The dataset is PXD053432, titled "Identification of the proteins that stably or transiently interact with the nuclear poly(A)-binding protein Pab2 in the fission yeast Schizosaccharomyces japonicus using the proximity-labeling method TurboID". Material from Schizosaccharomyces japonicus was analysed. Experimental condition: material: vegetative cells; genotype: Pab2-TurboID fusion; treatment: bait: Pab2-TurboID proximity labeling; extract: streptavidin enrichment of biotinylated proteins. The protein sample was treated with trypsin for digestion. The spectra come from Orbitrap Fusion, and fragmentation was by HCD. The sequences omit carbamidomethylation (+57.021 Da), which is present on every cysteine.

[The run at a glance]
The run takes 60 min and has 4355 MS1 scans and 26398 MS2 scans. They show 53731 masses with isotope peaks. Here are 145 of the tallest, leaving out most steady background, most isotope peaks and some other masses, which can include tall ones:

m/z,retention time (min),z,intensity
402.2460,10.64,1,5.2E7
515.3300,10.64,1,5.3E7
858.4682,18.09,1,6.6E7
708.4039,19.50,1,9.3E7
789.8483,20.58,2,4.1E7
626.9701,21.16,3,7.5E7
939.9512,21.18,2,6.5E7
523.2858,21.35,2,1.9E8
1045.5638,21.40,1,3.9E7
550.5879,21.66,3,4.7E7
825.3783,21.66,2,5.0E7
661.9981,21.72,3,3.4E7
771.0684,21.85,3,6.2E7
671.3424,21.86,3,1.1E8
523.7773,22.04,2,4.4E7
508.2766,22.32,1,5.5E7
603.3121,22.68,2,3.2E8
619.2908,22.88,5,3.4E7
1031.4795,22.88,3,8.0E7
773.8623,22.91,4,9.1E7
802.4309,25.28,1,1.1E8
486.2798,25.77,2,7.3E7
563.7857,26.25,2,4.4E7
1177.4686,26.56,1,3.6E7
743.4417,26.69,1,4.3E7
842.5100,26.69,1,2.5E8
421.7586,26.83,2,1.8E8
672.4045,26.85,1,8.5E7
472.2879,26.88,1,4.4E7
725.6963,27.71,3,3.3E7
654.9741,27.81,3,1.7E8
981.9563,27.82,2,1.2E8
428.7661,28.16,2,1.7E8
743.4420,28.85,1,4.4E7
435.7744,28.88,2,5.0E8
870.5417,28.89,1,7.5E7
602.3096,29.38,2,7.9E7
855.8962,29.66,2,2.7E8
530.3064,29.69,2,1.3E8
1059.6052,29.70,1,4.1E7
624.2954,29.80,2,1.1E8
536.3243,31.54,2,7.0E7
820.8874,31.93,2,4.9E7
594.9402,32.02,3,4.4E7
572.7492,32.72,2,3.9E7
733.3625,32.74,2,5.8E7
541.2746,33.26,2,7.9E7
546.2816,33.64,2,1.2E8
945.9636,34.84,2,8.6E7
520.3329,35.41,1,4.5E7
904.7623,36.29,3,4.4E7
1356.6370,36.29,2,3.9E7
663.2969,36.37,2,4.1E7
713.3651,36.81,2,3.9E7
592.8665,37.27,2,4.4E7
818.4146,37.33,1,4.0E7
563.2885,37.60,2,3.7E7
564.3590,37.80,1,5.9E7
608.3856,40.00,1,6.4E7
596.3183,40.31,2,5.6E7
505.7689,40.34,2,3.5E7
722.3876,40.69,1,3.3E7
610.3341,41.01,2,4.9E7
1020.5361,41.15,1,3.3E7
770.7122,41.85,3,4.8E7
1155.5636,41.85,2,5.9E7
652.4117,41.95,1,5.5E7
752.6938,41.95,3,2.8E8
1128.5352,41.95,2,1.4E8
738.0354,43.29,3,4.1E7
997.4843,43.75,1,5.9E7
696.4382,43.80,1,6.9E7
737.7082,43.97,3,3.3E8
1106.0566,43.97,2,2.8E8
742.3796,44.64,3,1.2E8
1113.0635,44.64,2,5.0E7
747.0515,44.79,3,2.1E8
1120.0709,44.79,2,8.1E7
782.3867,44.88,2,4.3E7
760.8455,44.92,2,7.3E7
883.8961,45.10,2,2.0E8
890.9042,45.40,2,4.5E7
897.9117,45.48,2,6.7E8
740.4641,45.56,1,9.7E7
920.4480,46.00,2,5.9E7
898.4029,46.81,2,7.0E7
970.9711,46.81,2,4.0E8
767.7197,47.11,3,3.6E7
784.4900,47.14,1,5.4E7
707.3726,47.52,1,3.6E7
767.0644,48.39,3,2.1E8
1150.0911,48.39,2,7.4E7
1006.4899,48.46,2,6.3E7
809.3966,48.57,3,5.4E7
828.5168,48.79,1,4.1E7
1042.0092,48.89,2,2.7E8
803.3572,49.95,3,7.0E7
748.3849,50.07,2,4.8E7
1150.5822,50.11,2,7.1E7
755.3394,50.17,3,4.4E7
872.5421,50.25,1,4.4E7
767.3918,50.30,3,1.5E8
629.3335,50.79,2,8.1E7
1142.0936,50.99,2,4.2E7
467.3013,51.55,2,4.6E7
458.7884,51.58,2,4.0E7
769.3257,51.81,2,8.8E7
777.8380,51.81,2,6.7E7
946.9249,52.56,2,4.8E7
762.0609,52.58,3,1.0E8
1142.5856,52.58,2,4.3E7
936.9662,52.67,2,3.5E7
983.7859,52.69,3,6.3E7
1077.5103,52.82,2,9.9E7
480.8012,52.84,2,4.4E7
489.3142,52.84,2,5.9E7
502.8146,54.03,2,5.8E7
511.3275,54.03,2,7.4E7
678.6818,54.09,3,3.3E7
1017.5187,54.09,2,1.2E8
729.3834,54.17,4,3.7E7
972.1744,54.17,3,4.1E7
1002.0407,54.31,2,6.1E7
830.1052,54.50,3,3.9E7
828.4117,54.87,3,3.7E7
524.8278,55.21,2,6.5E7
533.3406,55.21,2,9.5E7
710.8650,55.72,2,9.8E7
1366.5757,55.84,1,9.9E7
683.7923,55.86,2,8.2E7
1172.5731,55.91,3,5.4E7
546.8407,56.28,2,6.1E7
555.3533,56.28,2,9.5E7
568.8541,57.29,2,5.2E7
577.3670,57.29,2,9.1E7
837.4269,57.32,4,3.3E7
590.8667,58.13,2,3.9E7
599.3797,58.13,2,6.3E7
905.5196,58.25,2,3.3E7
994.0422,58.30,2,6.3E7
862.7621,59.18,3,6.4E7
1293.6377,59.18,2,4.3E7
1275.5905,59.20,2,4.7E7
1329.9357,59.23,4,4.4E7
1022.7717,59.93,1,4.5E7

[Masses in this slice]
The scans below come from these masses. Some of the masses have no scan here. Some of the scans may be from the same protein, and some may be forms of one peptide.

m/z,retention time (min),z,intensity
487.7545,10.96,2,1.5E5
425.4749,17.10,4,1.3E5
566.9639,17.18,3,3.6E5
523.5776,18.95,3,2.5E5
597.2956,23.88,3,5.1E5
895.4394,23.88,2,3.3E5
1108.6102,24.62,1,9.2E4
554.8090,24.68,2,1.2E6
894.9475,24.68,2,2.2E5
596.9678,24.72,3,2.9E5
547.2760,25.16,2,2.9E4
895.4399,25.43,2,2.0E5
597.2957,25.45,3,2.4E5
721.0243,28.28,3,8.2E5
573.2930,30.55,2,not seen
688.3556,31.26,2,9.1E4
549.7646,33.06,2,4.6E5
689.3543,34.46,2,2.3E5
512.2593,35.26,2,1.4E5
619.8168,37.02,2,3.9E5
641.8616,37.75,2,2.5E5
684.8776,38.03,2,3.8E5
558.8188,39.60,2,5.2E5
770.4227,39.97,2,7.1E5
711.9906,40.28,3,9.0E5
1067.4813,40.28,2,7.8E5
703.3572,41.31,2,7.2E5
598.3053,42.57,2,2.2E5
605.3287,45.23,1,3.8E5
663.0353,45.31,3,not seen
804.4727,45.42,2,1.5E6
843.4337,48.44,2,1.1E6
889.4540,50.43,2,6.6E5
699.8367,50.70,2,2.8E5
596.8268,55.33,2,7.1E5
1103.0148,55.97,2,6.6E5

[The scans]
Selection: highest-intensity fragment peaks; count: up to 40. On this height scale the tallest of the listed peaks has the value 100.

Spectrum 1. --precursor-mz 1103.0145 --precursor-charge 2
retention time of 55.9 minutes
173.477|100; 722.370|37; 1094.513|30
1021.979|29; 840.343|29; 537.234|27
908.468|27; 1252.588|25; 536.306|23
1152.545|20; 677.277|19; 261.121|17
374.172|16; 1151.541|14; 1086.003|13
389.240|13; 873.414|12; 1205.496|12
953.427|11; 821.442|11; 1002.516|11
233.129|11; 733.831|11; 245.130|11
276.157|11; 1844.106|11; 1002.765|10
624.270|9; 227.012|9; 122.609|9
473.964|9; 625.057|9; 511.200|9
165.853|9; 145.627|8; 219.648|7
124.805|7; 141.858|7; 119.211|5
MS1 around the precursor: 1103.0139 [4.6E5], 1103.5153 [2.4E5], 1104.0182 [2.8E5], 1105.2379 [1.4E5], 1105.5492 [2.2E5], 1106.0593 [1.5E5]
ID: YPFESTDLTNESVGEFLEK
Assignment confidence: firm
Other candidates: none close
Annotation:
ion	m/z
a2	233.129
internal-PF	245.130
b2	261.121
y2	276.157
internal-PFE	374.172
y3	389.240
y4	536.306
b4	537.234
b5	624.270
internal-PFESTD	677.277
y6	722.370
y7	821.442
b7	840.343
y8	908.468
b8	953.427
prec-NH3^2	1094.513
y10	1151.541
y11	1252.588

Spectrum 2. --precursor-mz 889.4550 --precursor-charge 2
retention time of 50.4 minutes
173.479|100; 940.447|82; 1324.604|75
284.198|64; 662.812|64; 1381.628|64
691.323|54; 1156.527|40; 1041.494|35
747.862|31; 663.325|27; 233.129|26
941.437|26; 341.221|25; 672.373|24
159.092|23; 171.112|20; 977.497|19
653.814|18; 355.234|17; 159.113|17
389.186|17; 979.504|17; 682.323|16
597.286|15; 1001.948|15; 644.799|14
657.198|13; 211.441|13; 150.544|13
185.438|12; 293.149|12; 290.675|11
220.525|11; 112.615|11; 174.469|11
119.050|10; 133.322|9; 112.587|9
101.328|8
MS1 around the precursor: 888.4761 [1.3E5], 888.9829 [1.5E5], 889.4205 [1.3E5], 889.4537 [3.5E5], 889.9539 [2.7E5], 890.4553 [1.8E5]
ID: AVIIGPADTPFEDGTFK
Assignment confidence: good
Other candidates: none close
Annotation:
ion	m/z
b2	171.112
b3	284.198
y12-H2O^2	653.814
y12^2	662.812
y13-H2O^2	682.323
y13^2	691.323
y14^2	747.862
y8	940.447
y9	1041.494
y10	1156.527
y12	1324.604
y13	1381.628

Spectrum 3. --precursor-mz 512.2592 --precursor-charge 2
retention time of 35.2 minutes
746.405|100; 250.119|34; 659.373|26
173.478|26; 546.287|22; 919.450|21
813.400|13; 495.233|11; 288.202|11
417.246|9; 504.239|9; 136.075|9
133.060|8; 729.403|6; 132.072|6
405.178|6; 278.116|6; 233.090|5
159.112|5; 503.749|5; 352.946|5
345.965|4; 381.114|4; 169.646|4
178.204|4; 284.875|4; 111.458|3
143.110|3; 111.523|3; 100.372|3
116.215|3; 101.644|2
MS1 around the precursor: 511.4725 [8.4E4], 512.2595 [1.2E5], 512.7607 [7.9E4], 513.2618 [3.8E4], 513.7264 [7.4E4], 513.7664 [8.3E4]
ID: NYSLEELR
Assignment confidence: firm
Other candidates: none close
Annotation:
ion	m/z
imm. Y	136.075
a2	250.119
b2	278.116
y2	288.202
y3	417.246
prec-NH3^2	503.749
y4	546.287
y5	659.373
y6	746.405

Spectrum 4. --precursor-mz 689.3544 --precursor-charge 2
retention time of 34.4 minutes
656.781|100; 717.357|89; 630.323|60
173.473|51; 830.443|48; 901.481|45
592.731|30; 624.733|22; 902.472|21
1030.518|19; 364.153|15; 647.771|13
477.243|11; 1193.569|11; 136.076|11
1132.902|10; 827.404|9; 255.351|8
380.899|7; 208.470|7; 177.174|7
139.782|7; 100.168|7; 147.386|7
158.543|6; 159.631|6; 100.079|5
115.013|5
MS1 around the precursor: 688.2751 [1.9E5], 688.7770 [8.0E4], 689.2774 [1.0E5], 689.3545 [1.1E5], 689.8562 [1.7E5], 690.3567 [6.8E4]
ID: LAYEALSPESAAR
Assignment confidence: firm
Other candidates: none close
Annotation:
ion	m/z
imm. Y	136.076
internal-AYE	364.153
b4	477.243
y6	630.323
y7	717.357
y8	830.443
y9	901.481
y10	1030.518

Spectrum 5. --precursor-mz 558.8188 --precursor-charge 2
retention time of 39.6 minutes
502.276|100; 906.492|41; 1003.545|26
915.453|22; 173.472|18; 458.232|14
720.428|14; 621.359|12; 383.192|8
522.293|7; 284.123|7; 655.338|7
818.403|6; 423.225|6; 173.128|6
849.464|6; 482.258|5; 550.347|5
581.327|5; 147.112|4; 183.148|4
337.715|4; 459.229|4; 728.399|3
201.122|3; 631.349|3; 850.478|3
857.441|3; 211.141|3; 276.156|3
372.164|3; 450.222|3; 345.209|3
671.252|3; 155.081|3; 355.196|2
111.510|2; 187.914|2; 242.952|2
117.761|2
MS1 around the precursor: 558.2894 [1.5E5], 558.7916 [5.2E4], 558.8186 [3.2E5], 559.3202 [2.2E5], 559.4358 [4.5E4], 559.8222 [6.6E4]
ID: IPGEVVVFEK
Assignment confidence: firm
Other candidates: none close
Annotation:
ion	m/z
y1	147.112
internal-PG	155.081
a2	183.148
b2	211.141
y2	276.156
internal-PGE	284.123
internal-PGEV	383.192
y3	423.225
internal-PGEVV	482.258
y9^2	502.276
y4	522.293
internal-PGEVVV	581.327
y5	621.359
y6	720.428
y7	849.464
y8	906.492
y9	1003.545

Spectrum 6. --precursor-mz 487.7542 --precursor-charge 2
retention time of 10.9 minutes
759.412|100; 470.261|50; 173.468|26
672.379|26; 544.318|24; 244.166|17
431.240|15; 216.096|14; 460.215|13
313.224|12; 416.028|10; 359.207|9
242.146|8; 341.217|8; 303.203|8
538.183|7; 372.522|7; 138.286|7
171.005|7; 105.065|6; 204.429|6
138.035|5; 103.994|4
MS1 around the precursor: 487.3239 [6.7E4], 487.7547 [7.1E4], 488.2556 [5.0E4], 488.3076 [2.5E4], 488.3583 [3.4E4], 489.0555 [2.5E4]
ID: SQSQINAAR
Assignment confidence: firm
Other candidates: none close
Annotation:
ion	m/z
b2	216.096
y4	431.240
y5	544.318
y6	672.379
y7	759.412

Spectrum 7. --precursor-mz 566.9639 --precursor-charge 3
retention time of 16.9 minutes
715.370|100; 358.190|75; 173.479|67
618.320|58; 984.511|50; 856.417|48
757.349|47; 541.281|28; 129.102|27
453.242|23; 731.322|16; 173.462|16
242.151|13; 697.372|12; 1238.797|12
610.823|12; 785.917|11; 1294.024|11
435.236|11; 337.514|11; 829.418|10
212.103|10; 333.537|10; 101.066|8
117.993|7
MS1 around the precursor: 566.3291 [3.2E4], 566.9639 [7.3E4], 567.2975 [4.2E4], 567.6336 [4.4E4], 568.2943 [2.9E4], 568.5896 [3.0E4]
ID: IDRENEVKPPSTTGR
Assignment confidence: good
Other candidates: none close
Annotation:
ion	m/z
y7^2	358.190
b9^2	541.281
y6	618.320
y7	715.370
b6	757.349
b7	856.417
b8	984.511

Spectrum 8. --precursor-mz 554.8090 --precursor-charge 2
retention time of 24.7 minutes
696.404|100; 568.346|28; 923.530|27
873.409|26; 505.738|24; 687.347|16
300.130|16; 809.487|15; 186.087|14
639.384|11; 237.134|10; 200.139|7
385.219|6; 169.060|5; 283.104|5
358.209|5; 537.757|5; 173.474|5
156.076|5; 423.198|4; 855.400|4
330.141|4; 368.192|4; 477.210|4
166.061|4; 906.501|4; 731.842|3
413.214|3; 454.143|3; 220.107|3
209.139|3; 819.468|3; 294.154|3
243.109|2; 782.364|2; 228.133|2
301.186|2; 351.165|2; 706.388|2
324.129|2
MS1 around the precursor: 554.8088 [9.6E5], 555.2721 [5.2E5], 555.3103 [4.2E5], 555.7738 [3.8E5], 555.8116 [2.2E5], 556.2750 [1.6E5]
ID: GQNIGAPLGGPK
Assignment confidence: firm
Other candidates: none close
Annotation:
ion	m/z
b2-NH3	169.060
b2	186.087
internal-NI-CO	200.139
internal-NI	228.133
internal-QN	243.109
b3-NH3	283.104
b3	300.130
y3	301.186
y4	358.209
a4	385.219
b4	413.214
y6	568.346
y7	639.384
y8	696.404
y9	809.487
y10-NH3	906.501
y10	923.530

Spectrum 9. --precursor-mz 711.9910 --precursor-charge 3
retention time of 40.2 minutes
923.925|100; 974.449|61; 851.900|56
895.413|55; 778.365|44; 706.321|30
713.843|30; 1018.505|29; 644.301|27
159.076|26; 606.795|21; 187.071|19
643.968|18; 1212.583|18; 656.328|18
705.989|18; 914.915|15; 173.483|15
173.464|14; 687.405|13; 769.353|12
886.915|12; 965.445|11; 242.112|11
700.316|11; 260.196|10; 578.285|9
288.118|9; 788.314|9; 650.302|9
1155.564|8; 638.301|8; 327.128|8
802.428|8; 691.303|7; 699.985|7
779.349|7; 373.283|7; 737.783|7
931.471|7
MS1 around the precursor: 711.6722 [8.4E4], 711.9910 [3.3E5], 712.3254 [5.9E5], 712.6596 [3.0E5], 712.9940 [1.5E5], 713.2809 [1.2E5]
ID: DATGSFEDVGHSEDAQDILK
Assignment confidence: firm
Other candidates: none close
Annotation:
ion	m/z
a2	159.076
b2	187.071
y2	260.196
b3	288.118
b4-H2O	327.128
y3	373.283
y10^2	578.285
y11^2	606.795
y12^2	656.328
y6	687.405
prec-H2O^3	705.989
prec-H2O^3 M+1	706.321
y13^2	713.843
y14-H2O^2	769.353
y14^2	778.365
y7	802.428
y15^2	851.900
y16^2	895.413
y17-H2O^2	914.915
y17^2	923.925
y8	931.471
y18-H2O^2	965.445
y18^2	974.449
y9	1018.505
y10	1155.564
y11	1212.583

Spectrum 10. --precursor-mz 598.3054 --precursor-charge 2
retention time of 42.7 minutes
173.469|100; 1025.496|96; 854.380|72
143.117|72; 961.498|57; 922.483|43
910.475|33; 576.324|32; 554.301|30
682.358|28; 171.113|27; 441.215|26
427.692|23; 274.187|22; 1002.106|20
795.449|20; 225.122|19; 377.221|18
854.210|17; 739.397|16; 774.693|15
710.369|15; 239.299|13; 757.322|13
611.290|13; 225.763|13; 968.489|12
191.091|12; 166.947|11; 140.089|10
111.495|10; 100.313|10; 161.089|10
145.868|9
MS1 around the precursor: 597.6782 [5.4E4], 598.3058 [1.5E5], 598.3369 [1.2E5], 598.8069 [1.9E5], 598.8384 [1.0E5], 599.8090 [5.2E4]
ID: AVDDLQLFM(ox)K
Assignment confidence: firm
Other candidates: none close
Annotation:
ion	m/z
a2	143.117
b2	171.113
y3-CH4SO	377.221
y3	441.215
y4	554.301
y5	682.358
y6	795.449
y7	910.475
y8-CH4SO	961.498
y8	1025.496

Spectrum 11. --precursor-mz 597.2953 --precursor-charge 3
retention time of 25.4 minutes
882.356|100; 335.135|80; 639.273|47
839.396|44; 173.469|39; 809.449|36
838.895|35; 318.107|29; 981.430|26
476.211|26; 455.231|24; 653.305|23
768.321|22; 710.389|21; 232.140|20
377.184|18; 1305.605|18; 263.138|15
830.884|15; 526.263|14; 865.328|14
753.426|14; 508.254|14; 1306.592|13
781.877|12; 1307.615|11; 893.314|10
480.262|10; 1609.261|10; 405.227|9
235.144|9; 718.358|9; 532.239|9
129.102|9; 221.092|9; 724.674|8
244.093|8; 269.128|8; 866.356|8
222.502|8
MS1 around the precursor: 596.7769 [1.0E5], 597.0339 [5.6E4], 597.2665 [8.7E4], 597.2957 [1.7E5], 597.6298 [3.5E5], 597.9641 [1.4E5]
ID: INEKPQVVNEYEN(deam)GR
Assignment confidence: firm
Other candidates: none close
Annotation:
ion	m/z
y2	232.140
internal-NE	244.093
b7^2	405.227
y4	476.211
y9-NH3^2	532.239
y5	639.273
y11^2	653.305
b6	710.389
y6	768.321
y13^2	781.877
b7	809.449
y14^2	838.895
y14^2 M+1	839.396
y7-NH3	865.328
y7	882.356
y8	981.430
y11	1305.605

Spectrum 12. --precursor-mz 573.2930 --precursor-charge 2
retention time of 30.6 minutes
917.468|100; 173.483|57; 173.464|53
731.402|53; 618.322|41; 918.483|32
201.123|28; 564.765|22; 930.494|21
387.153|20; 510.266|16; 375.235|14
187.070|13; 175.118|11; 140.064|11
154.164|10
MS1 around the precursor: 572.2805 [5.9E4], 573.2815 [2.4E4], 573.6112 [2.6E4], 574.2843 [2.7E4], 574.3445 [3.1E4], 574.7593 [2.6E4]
ID: EVGELENSLR
Assignment confidence: good
Other candidates: none close
Annotation:
ion	m/z
y1	175.118
internal-GE	187.070
a2	201.123
y3	375.235
y5	618.322
y6	731.402
y8	917.468

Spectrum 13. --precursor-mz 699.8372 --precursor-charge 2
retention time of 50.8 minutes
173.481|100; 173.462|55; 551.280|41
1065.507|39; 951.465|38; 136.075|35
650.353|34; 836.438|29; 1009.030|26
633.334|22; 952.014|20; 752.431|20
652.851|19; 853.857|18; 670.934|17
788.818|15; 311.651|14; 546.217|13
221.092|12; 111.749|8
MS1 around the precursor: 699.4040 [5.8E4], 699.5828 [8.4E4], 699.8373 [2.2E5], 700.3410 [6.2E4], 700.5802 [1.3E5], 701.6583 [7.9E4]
ID: YGLNDWVFEQK
Assignment confidence: firm
Other candidates: none close
Annotation:
ion	m/z
imm. Y	136.075
b2	221.092
b5-NH3	546.217
y4	551.280
y5-NH3	633.334
y5	650.353
y6	836.438
y7	951.465
y8	1065.507

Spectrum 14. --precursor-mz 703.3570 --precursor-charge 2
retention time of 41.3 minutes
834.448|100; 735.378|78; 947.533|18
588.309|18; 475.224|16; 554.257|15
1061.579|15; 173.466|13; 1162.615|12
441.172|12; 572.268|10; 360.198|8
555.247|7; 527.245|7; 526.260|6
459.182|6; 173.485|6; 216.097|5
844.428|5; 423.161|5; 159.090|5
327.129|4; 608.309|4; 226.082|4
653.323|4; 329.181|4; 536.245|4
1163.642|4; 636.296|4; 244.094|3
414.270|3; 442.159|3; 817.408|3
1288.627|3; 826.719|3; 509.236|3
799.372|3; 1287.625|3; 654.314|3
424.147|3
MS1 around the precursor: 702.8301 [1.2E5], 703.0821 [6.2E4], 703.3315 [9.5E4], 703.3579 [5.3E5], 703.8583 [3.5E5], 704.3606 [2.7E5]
ID: ENTNIVFLDANR
Assignment confidence: firm
Other candidates: none close
Annotation:
ion	m/z
a2	216.097
b2-H2O	226.082
b2	244.094
b3-H2O	327.129
internal-TNI	329.181
y3	360.198
b4-H2O	441.172
b4-NH3	442.159
b4	459.182
y4	475.224
b5-H2O	554.257
b5-NH3	555.247
b5	572.268
y5	588.309
b6-H2O	653.323
b6-NH3	654.314
y6	735.378
y7-NH3	817.408
y7	834.448
y8	947.533
y9	1061.579
y10	1162.615

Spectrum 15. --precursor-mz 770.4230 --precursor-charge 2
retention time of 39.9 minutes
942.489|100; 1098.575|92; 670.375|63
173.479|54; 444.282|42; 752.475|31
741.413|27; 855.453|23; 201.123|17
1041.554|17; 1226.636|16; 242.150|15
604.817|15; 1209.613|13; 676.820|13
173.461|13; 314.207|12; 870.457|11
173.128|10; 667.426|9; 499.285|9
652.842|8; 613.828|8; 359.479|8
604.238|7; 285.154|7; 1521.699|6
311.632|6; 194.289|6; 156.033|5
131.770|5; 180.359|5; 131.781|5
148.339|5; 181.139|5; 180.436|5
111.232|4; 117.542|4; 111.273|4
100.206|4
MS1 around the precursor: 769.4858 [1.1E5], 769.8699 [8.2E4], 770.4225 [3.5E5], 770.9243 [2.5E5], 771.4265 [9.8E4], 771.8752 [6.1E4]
ID: SLLQGVSNAPEPSLK
Assignment confidence: firm
Other candidates: none close
Annotation:
ion	m/z
a2	173.128
b2	201.123
internal-LQ	242.150
internal-QGV	285.154
b3	314.207
y4	444.282
b5	499.285
y12-H2O^2	604.817
y12^2	613.828
y6	670.375
y7	741.413
y8	855.453
b9	870.457
y9	942.489
y10	1041.554
y11	1098.575
y12-NH3	1209.613
y12	1226.636

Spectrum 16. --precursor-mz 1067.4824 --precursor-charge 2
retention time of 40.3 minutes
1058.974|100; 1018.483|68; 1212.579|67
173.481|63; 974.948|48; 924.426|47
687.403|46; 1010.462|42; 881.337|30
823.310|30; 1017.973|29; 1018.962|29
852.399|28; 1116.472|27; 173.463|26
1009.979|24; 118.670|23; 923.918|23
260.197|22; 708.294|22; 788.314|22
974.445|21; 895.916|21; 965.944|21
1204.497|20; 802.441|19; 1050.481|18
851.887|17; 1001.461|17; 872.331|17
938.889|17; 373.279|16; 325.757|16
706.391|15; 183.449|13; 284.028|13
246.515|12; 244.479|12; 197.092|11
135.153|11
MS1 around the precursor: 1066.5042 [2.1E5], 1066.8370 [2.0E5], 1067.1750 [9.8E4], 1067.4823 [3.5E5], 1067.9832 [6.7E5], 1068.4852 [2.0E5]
Same neutral mass as scan 9, in a different charge state and at about the same time. Shared peaks include that scan's y2, y3, y6, y7, y11, y15^2, y17^2 and y18^2.
ID: DATGSFEDVGHSEDAQDILK
Assignment confidence: firm
Other candidates: none close
Annotation:
ion	m/z
y2	260.197
y3	373.279
y6	687.403
b7	708.294
y7	802.441
b8	823.310
y15^2	851.887
b17-H2O^2	872.331
b17^2	881.337
y17^2	923.918
y17^2 M+1	924.426
y18-NH3^2	965.944
y18^2	974.445
y18^2 M+1	974.948
y9-NH3	1001.461
y19^2	1009.979
prec-NH3^2	1058.974
b11	1116.472
y11	1212.579

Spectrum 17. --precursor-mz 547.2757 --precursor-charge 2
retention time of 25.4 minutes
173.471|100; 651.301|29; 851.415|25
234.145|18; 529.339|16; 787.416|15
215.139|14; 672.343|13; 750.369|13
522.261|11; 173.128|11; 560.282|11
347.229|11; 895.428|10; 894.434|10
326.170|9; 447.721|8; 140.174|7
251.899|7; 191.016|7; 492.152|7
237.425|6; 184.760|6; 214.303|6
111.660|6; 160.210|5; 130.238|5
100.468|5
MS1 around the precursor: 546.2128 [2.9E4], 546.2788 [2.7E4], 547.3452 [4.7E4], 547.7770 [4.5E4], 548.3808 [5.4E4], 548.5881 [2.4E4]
ID: EITVEEVM(ox)K
Assignment confidence: good
Other candidates: none close
Annotation:
ion	m/z
a2	215.139
b3-H2O	326.170
y4	522.261
y5	651.301
y6	750.369
y7-CH4SO	787.416
y7	851.415

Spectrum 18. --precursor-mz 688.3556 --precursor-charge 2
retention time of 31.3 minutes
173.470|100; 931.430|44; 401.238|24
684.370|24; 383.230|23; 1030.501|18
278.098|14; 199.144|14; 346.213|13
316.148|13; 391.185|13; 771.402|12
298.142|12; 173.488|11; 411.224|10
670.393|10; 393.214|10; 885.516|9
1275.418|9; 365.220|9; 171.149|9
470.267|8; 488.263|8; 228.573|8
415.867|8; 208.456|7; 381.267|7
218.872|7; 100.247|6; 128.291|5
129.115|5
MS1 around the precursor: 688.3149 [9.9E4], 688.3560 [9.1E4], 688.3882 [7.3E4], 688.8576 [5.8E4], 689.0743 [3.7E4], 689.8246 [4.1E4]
ID: VVFVCSPGNPTAK
Assignment confidence: good
Other candidates: none close
Annotation:
ion	m/z
a2	171.149
b2	199.144
b3	346.213
y7	684.370
y8	771.402
y9	931.430
y10	1030.501

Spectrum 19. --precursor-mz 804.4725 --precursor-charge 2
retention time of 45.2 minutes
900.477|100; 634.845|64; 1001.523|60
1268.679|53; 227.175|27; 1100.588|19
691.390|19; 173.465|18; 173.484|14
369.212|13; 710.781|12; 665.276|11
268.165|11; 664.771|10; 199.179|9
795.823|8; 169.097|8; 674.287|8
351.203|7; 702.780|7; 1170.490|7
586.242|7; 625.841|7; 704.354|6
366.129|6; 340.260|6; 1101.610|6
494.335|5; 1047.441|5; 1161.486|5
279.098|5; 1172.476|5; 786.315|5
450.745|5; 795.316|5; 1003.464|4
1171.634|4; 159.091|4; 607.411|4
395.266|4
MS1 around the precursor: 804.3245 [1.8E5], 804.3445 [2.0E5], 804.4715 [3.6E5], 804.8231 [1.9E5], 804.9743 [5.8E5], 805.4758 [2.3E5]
ID: LLLPAVTPVTNENVK
Assignment confidence: firm
Other candidates: none close
Annotation:
ion	m/z
internal-PA	169.097
a2	199.179
b2	227.175
internal-PAV	268.165
b3	340.260
internal-PAVT	369.212
internal-LLPA	395.266
y8^2	450.745
b6	607.411
y12-H2O^2	625.841
y12^2	634.845
y13^2	691.390
y6	704.354
y8	900.477
y9	1001.523
y10	1100.588
y11	1171.634
y12	1268.679

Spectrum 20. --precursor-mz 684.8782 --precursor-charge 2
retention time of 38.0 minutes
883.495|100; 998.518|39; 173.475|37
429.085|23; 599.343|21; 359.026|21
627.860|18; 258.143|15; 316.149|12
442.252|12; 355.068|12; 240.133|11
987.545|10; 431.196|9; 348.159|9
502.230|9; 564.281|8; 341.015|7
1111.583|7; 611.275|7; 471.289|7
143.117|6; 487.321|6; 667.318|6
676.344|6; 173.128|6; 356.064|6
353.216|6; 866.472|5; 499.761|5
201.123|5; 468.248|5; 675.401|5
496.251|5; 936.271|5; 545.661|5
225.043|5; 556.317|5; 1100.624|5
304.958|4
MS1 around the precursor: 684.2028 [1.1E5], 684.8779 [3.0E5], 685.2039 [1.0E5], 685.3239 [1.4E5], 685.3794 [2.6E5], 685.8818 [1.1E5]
ID: GLSLDPNNAVLQK
Assignment confidence: good
Other candidates: none close
Annotation:
ion	m/z
a2	143.117
internal-LS-CO	173.128
internal-LS	201.123
b3-H2O	240.133
b3	258.143
internal-SLD	316.149
b4-H2O	353.216
y8^2	442.252
b5-H2O	468.248
y4	487.321
internal-PNNAV	496.251
y9^2	499.761
y8-NH3	866.472
y8	883.495
y9	998.518

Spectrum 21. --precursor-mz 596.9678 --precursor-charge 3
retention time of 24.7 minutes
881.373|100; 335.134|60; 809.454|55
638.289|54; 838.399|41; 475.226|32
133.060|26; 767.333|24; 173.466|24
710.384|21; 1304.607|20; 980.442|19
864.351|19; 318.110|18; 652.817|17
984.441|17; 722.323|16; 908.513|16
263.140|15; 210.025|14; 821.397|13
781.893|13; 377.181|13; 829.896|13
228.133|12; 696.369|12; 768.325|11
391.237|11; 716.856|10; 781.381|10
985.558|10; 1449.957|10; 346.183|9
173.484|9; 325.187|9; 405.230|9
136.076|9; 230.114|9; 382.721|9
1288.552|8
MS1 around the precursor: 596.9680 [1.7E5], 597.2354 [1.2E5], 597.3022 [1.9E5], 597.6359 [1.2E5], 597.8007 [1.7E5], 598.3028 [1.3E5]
Compared with scan 11, this peptide measures about 0.98 Da lighter. Shared peaks include scan 11's b6, b7 and b7^2. Shifted by that mass: scan 11's y4 to 475.226, y5 to 638.289, y6 to 767.333, y7 to 881.373, y8 to 980.442.
ID: INEKPQVVNEYENGR
Assignment confidence: firm
Other candidates: none close
Annotation:
ion	m/z
imm. Y	136.076
b2	228.133
internal-PQV	325.187
y3	346.183
b7^2	405.230
y4	475.226
y5	638.289
y11^2	652.817
b6	710.384
y12^2	716.856
y6	767.333
y13^2	781.381
b7	809.454
y14-NH3^2	829.896
y14^2	838.399
y7-NH3	864.351
y7	881.373
b8	908.513
y8	980.442
y11	1304.607

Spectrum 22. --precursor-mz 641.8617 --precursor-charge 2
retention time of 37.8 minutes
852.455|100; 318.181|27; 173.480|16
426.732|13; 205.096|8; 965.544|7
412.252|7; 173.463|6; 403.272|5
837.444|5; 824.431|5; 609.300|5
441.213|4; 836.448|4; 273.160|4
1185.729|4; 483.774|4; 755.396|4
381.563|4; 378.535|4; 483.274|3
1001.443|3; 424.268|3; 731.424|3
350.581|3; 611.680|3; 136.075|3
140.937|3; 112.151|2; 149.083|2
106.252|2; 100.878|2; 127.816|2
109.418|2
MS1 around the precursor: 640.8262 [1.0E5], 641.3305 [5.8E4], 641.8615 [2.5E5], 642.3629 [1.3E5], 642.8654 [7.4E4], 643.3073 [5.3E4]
ID: FGLLPSQQPAPK
Assignment confidence: good
Other candidates: none close
Annotation:
ion	m/z
b2	205.096
b3	318.181
y4	412.252
y8^2	426.732
y9^2	483.274
y9^2 M+1	483.774
internal-PSQQPA	609.300
y7	755.396
y8	852.455
y9	965.544

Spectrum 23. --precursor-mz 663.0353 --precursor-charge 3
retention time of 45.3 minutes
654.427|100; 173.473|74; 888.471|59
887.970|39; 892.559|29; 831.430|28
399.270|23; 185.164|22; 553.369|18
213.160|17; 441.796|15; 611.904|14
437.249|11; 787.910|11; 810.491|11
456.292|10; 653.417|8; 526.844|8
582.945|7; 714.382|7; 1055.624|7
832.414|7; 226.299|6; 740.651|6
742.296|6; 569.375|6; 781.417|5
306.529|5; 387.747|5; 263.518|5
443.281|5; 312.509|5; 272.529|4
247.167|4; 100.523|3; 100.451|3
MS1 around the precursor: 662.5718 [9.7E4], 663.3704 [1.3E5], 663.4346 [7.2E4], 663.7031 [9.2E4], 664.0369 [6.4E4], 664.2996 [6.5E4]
ID: LVLSFDEQYPNKPPLVK
Assignment confidence: good
Other candidates: none close
Annotation:
ion	m/z
a2	185.164
b2	213.160
internal-PNKP	437.249
y5	553.369
y12^2	714.382
y13^2	787.910
y14^2	831.430
y15^2	887.970
y15^2 M+1	888.471
y8	892.559
y9	1055.624

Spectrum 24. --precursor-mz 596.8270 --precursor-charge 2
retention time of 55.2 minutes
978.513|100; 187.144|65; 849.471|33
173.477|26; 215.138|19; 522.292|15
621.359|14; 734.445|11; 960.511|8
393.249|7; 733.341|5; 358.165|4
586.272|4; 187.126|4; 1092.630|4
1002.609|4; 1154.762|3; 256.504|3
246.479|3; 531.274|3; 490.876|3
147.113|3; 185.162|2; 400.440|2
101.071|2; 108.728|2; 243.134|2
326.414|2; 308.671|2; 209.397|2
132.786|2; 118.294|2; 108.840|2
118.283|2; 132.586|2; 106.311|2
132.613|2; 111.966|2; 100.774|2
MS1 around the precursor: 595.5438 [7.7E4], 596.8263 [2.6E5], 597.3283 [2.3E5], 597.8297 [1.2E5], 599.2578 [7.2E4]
ID: TLEDLVEFVK
Assignment confidence: firm
Other candidates: none close
Annotation:
ion	m/z
y1	147.113
a2	187.144
b2	215.138
internal-LE	243.134
y3	393.249
y4	522.292
y5	621.359
y6	734.445
y7	849.471
y8-H2O	960.511
y8	978.513

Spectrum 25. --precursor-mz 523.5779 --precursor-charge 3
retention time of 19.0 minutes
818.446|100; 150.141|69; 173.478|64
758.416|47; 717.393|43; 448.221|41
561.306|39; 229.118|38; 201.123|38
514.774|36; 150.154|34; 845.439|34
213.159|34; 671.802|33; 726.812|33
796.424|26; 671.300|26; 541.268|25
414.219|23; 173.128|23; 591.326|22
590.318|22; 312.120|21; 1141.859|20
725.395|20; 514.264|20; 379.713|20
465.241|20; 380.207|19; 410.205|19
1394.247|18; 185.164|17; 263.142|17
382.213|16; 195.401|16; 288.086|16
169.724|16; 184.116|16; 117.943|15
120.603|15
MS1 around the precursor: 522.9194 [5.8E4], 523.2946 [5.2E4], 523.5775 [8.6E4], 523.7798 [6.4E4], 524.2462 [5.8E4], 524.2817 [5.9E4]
ID: VQDGDEEAAIEHQK
Assignment confidence: good
Other candidates: none close
Annotation:
ion	m/z
y4	541.268
y12^2	671.300
y12^2 M+1	671.802
y6	725.395
y13-NH3^2	726.812
y7	796.424

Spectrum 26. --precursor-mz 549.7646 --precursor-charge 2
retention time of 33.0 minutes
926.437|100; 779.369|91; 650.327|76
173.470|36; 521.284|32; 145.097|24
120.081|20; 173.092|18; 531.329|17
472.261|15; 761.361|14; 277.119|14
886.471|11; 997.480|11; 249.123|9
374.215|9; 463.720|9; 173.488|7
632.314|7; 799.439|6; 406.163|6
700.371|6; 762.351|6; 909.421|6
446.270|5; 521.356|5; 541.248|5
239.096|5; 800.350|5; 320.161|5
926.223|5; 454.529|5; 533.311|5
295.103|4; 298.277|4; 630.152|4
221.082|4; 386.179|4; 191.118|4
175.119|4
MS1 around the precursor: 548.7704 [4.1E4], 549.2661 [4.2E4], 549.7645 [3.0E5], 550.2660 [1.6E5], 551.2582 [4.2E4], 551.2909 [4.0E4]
ID: TAFEEFQAR
Assignment confidence: firm
Other candidates: none close
Annotation:
ion	m/z
imm. F	120.081
a2	145.097
b2	173.092
y1	175.119
internal-FE-CO	249.123
internal-FE	277.119
b3	320.161
y3	374.215
internal-FEE	406.163
y7^2	463.720
y4	521.284
prec-NH3^2	541.248
y5-H2O	632.314
y5	650.327
y6-H2O	761.361
y6	779.369
y7	926.437
y8	997.480

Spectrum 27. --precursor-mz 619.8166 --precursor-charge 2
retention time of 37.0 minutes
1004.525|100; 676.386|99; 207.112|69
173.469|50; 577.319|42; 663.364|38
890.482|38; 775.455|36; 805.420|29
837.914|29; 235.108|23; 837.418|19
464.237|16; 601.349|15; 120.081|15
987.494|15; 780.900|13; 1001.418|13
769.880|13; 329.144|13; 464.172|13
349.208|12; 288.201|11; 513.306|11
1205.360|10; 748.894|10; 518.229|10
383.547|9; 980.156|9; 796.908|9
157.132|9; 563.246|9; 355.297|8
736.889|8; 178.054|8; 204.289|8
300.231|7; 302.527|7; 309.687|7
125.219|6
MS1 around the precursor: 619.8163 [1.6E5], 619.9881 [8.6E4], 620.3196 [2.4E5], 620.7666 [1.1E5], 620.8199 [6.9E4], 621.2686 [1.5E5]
ID: SFNDVVLDTTK
Assignment confidence: firm
Other candidates: none close
Annotation:
ion	m/z
imm. F	120.081
a2	207.112
b2	235.108
internal-NDV	329.144
y3	349.208
y4	464.237
b5	563.246
y5	577.319
y6	676.386
y7	775.455
y8	890.482
y9-NH3	987.494
y9	1004.525

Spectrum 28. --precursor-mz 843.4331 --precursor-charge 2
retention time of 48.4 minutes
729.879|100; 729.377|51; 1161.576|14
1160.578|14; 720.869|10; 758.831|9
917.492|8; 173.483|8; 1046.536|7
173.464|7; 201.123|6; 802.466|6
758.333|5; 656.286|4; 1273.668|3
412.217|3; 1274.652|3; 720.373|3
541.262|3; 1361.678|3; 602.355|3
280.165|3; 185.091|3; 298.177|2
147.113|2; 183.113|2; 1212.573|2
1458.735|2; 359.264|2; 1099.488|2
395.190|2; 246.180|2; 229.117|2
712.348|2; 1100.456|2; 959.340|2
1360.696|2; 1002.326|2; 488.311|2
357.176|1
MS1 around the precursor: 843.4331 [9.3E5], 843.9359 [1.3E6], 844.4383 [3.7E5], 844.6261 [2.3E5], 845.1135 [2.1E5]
ID: EVPSLNEDSLNELVK
Assignment confidence: firm
Other candidates: none close
Annotation:
ion	m/z
y1	147.113
internal-PS	185.091
a2	201.123
b2	229.117
y2	246.180
a3	298.177
internal-LNE	357.176
y3	359.264
b4-H2O	395.190
internal-PSLN	412.217
y4	488.311
internal-PSLNE	541.262
y5	602.355
internal-PSLNED	656.286
y13-H2O^2	720.373
y13-NH3^2	720.869
y13^2	729.377
y7	802.466
y8	917.492
y9	1046.536
y10	1160.578
y10 M+1	1161.576
y11	1273.668
y12	1360.696

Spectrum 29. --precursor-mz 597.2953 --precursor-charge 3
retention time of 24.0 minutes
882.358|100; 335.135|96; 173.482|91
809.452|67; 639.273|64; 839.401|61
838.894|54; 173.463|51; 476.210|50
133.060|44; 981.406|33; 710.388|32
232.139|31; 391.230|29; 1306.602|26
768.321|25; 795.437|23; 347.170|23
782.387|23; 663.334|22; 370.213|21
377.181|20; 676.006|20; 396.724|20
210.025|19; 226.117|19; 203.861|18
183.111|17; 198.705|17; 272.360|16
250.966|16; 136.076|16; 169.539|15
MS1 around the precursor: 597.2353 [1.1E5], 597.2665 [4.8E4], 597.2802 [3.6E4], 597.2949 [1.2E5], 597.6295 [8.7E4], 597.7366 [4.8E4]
Same precursor as scan 11. The peaks in common include that scan's b6, b7, y2, y4, y5, y6, y7 and y14^2.
ID: INEKPQVVNEYEN(deam)GR
Assignment confidence: firm
Other candidates: none close
Annotation:
ion	m/z
imm. Y	136.076
y2	232.139
y3	347.170
y4	476.210
y5	639.273
b6	710.388
y6	768.321
b7	809.452
y14^2	838.894
y14^2 M+1	839.401
y7	882.358

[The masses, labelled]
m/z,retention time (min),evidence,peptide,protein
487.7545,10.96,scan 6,SQSQINAAR,mbf1
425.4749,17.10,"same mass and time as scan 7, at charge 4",IDRENEVKPPSTTGR,mbf1
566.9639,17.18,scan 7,IDRENEVKPPSTTGR,mbf1
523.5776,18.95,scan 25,VQDGDEEAAIEHQK,alp31
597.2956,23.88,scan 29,INEKPQVVNEYEN(deam)GR,mbf1
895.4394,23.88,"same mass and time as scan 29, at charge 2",INEKPQVVNEYEN(deam)GR,mbf1
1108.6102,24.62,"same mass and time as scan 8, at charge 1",GQNIGAPLGGPK,mbf1
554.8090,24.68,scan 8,GQNIGAPLGGPK,mbf1
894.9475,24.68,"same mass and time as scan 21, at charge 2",INEKPQVVNEYENGR,mbf1
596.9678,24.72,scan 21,INEKPQVVNEYENGR,mbf1
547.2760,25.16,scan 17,EITVEEVM(ox)K,oca8
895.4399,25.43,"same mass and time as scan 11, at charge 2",INEKPQVVNEYEN(deam)GR,mbf1
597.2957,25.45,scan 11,INEKPQVVNEYEN(deam)GR,mbf1
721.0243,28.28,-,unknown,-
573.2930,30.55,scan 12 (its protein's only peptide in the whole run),EVGELENSLR,end4 (rests on one peptide)
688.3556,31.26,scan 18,VVFVCSPGNPTAK,his3
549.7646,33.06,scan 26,TAFEEFQAR,sgt2
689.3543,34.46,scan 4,LAYEALSPESAAR,his3
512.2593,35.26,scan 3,NYSLEELR,nup189
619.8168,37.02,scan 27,SFNDVVLDTTK,pdi1
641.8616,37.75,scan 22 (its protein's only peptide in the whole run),FGLLPSQQPAPK,nop10 (rests on one peptide)
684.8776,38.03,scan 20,GLSLDPNNAVLQK,sgt2
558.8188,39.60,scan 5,IPGEVVVFEK,nup189
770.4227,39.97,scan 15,SLLQGVSNAPEPSLK,nup189
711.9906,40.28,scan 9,DATGSFEDVGHSEDAQDILK,oca8
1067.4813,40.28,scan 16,DATGSFEDVGHSEDAQDILK,oca8
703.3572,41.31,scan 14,ENTNIVFLDANR,pdi1
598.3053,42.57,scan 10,AVDDLQLFM(ox)K,alp31
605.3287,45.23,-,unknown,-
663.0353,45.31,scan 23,LVLSFDEQYPNKPPLVK,rhp6
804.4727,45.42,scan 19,LLLPAVTPVTNENVK,pdi1
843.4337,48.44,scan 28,EVPSLNEDSLNELVK,pdi1
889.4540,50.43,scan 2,AVIIGPADTPFEDGTFK,rhp6
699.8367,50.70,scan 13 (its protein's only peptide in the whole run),YGLNDWVFEQK,Protein PBDC1 homolog (B6JZJ0) (rests on one peptide)
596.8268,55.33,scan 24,TLEDLVEFVK,pdi1
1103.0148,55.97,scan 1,YPFESTDLTNESVGEFLEK,pdi1

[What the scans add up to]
- Scans 1, 14, 19, 24, 27 and 28: 6 peptides of Protein disulfide-isomerase (pdi1, B6JV82). These scans cover residues 24-38, 127-141, 277-288, 316-334, 363-373 and 448-457 of its 508 residues.
- Scans 2 and 23: 2 peptides of Ubiquitin-conjugating enzyme E2 2 (rhp6, B6JV86). These scans cover residues 38-71 of its 151 residues.
- Scans 3, 5 and 15: 3 peptides of Nucleoporin Nup189 (nup189, B6K3V7). These scans cover residues 223-230, 752-766 and 843-852 of its 1789 residues.
- Scans 4 and 18: 2 peptides of histidinol-phosphate transaminase (his3, B6K373). These scans cover residues 179-191 and 283-295 of its 412 residues.
- Scans 6, 7, 8, 11, 21 and 29: 4 peptides of Transcriptional coactivator (mbf1, B6JV65). These scans cover residues 25-33, 62-76, 100-114 and 135-146 of its 148 residues.
- Scans 9, 16 and 17: 2 peptides of Cytochrome b5 (oca8, B6K689). These scans cover residues 4-12 and 51-70 of its 128 residues.
- Scans 10 and 25: 2 peptides of Tubulin-specific chaperone A (alp31, B6K206). These scans cover residues 39-52 and 72-81 of its 110 residues.
- Scans 20 and 26: 2 peptides of SGT2 family TPR repeat protein (sgt2, B6JY37). These scans cover residues 60-68 and 174-186 of its 313 residues.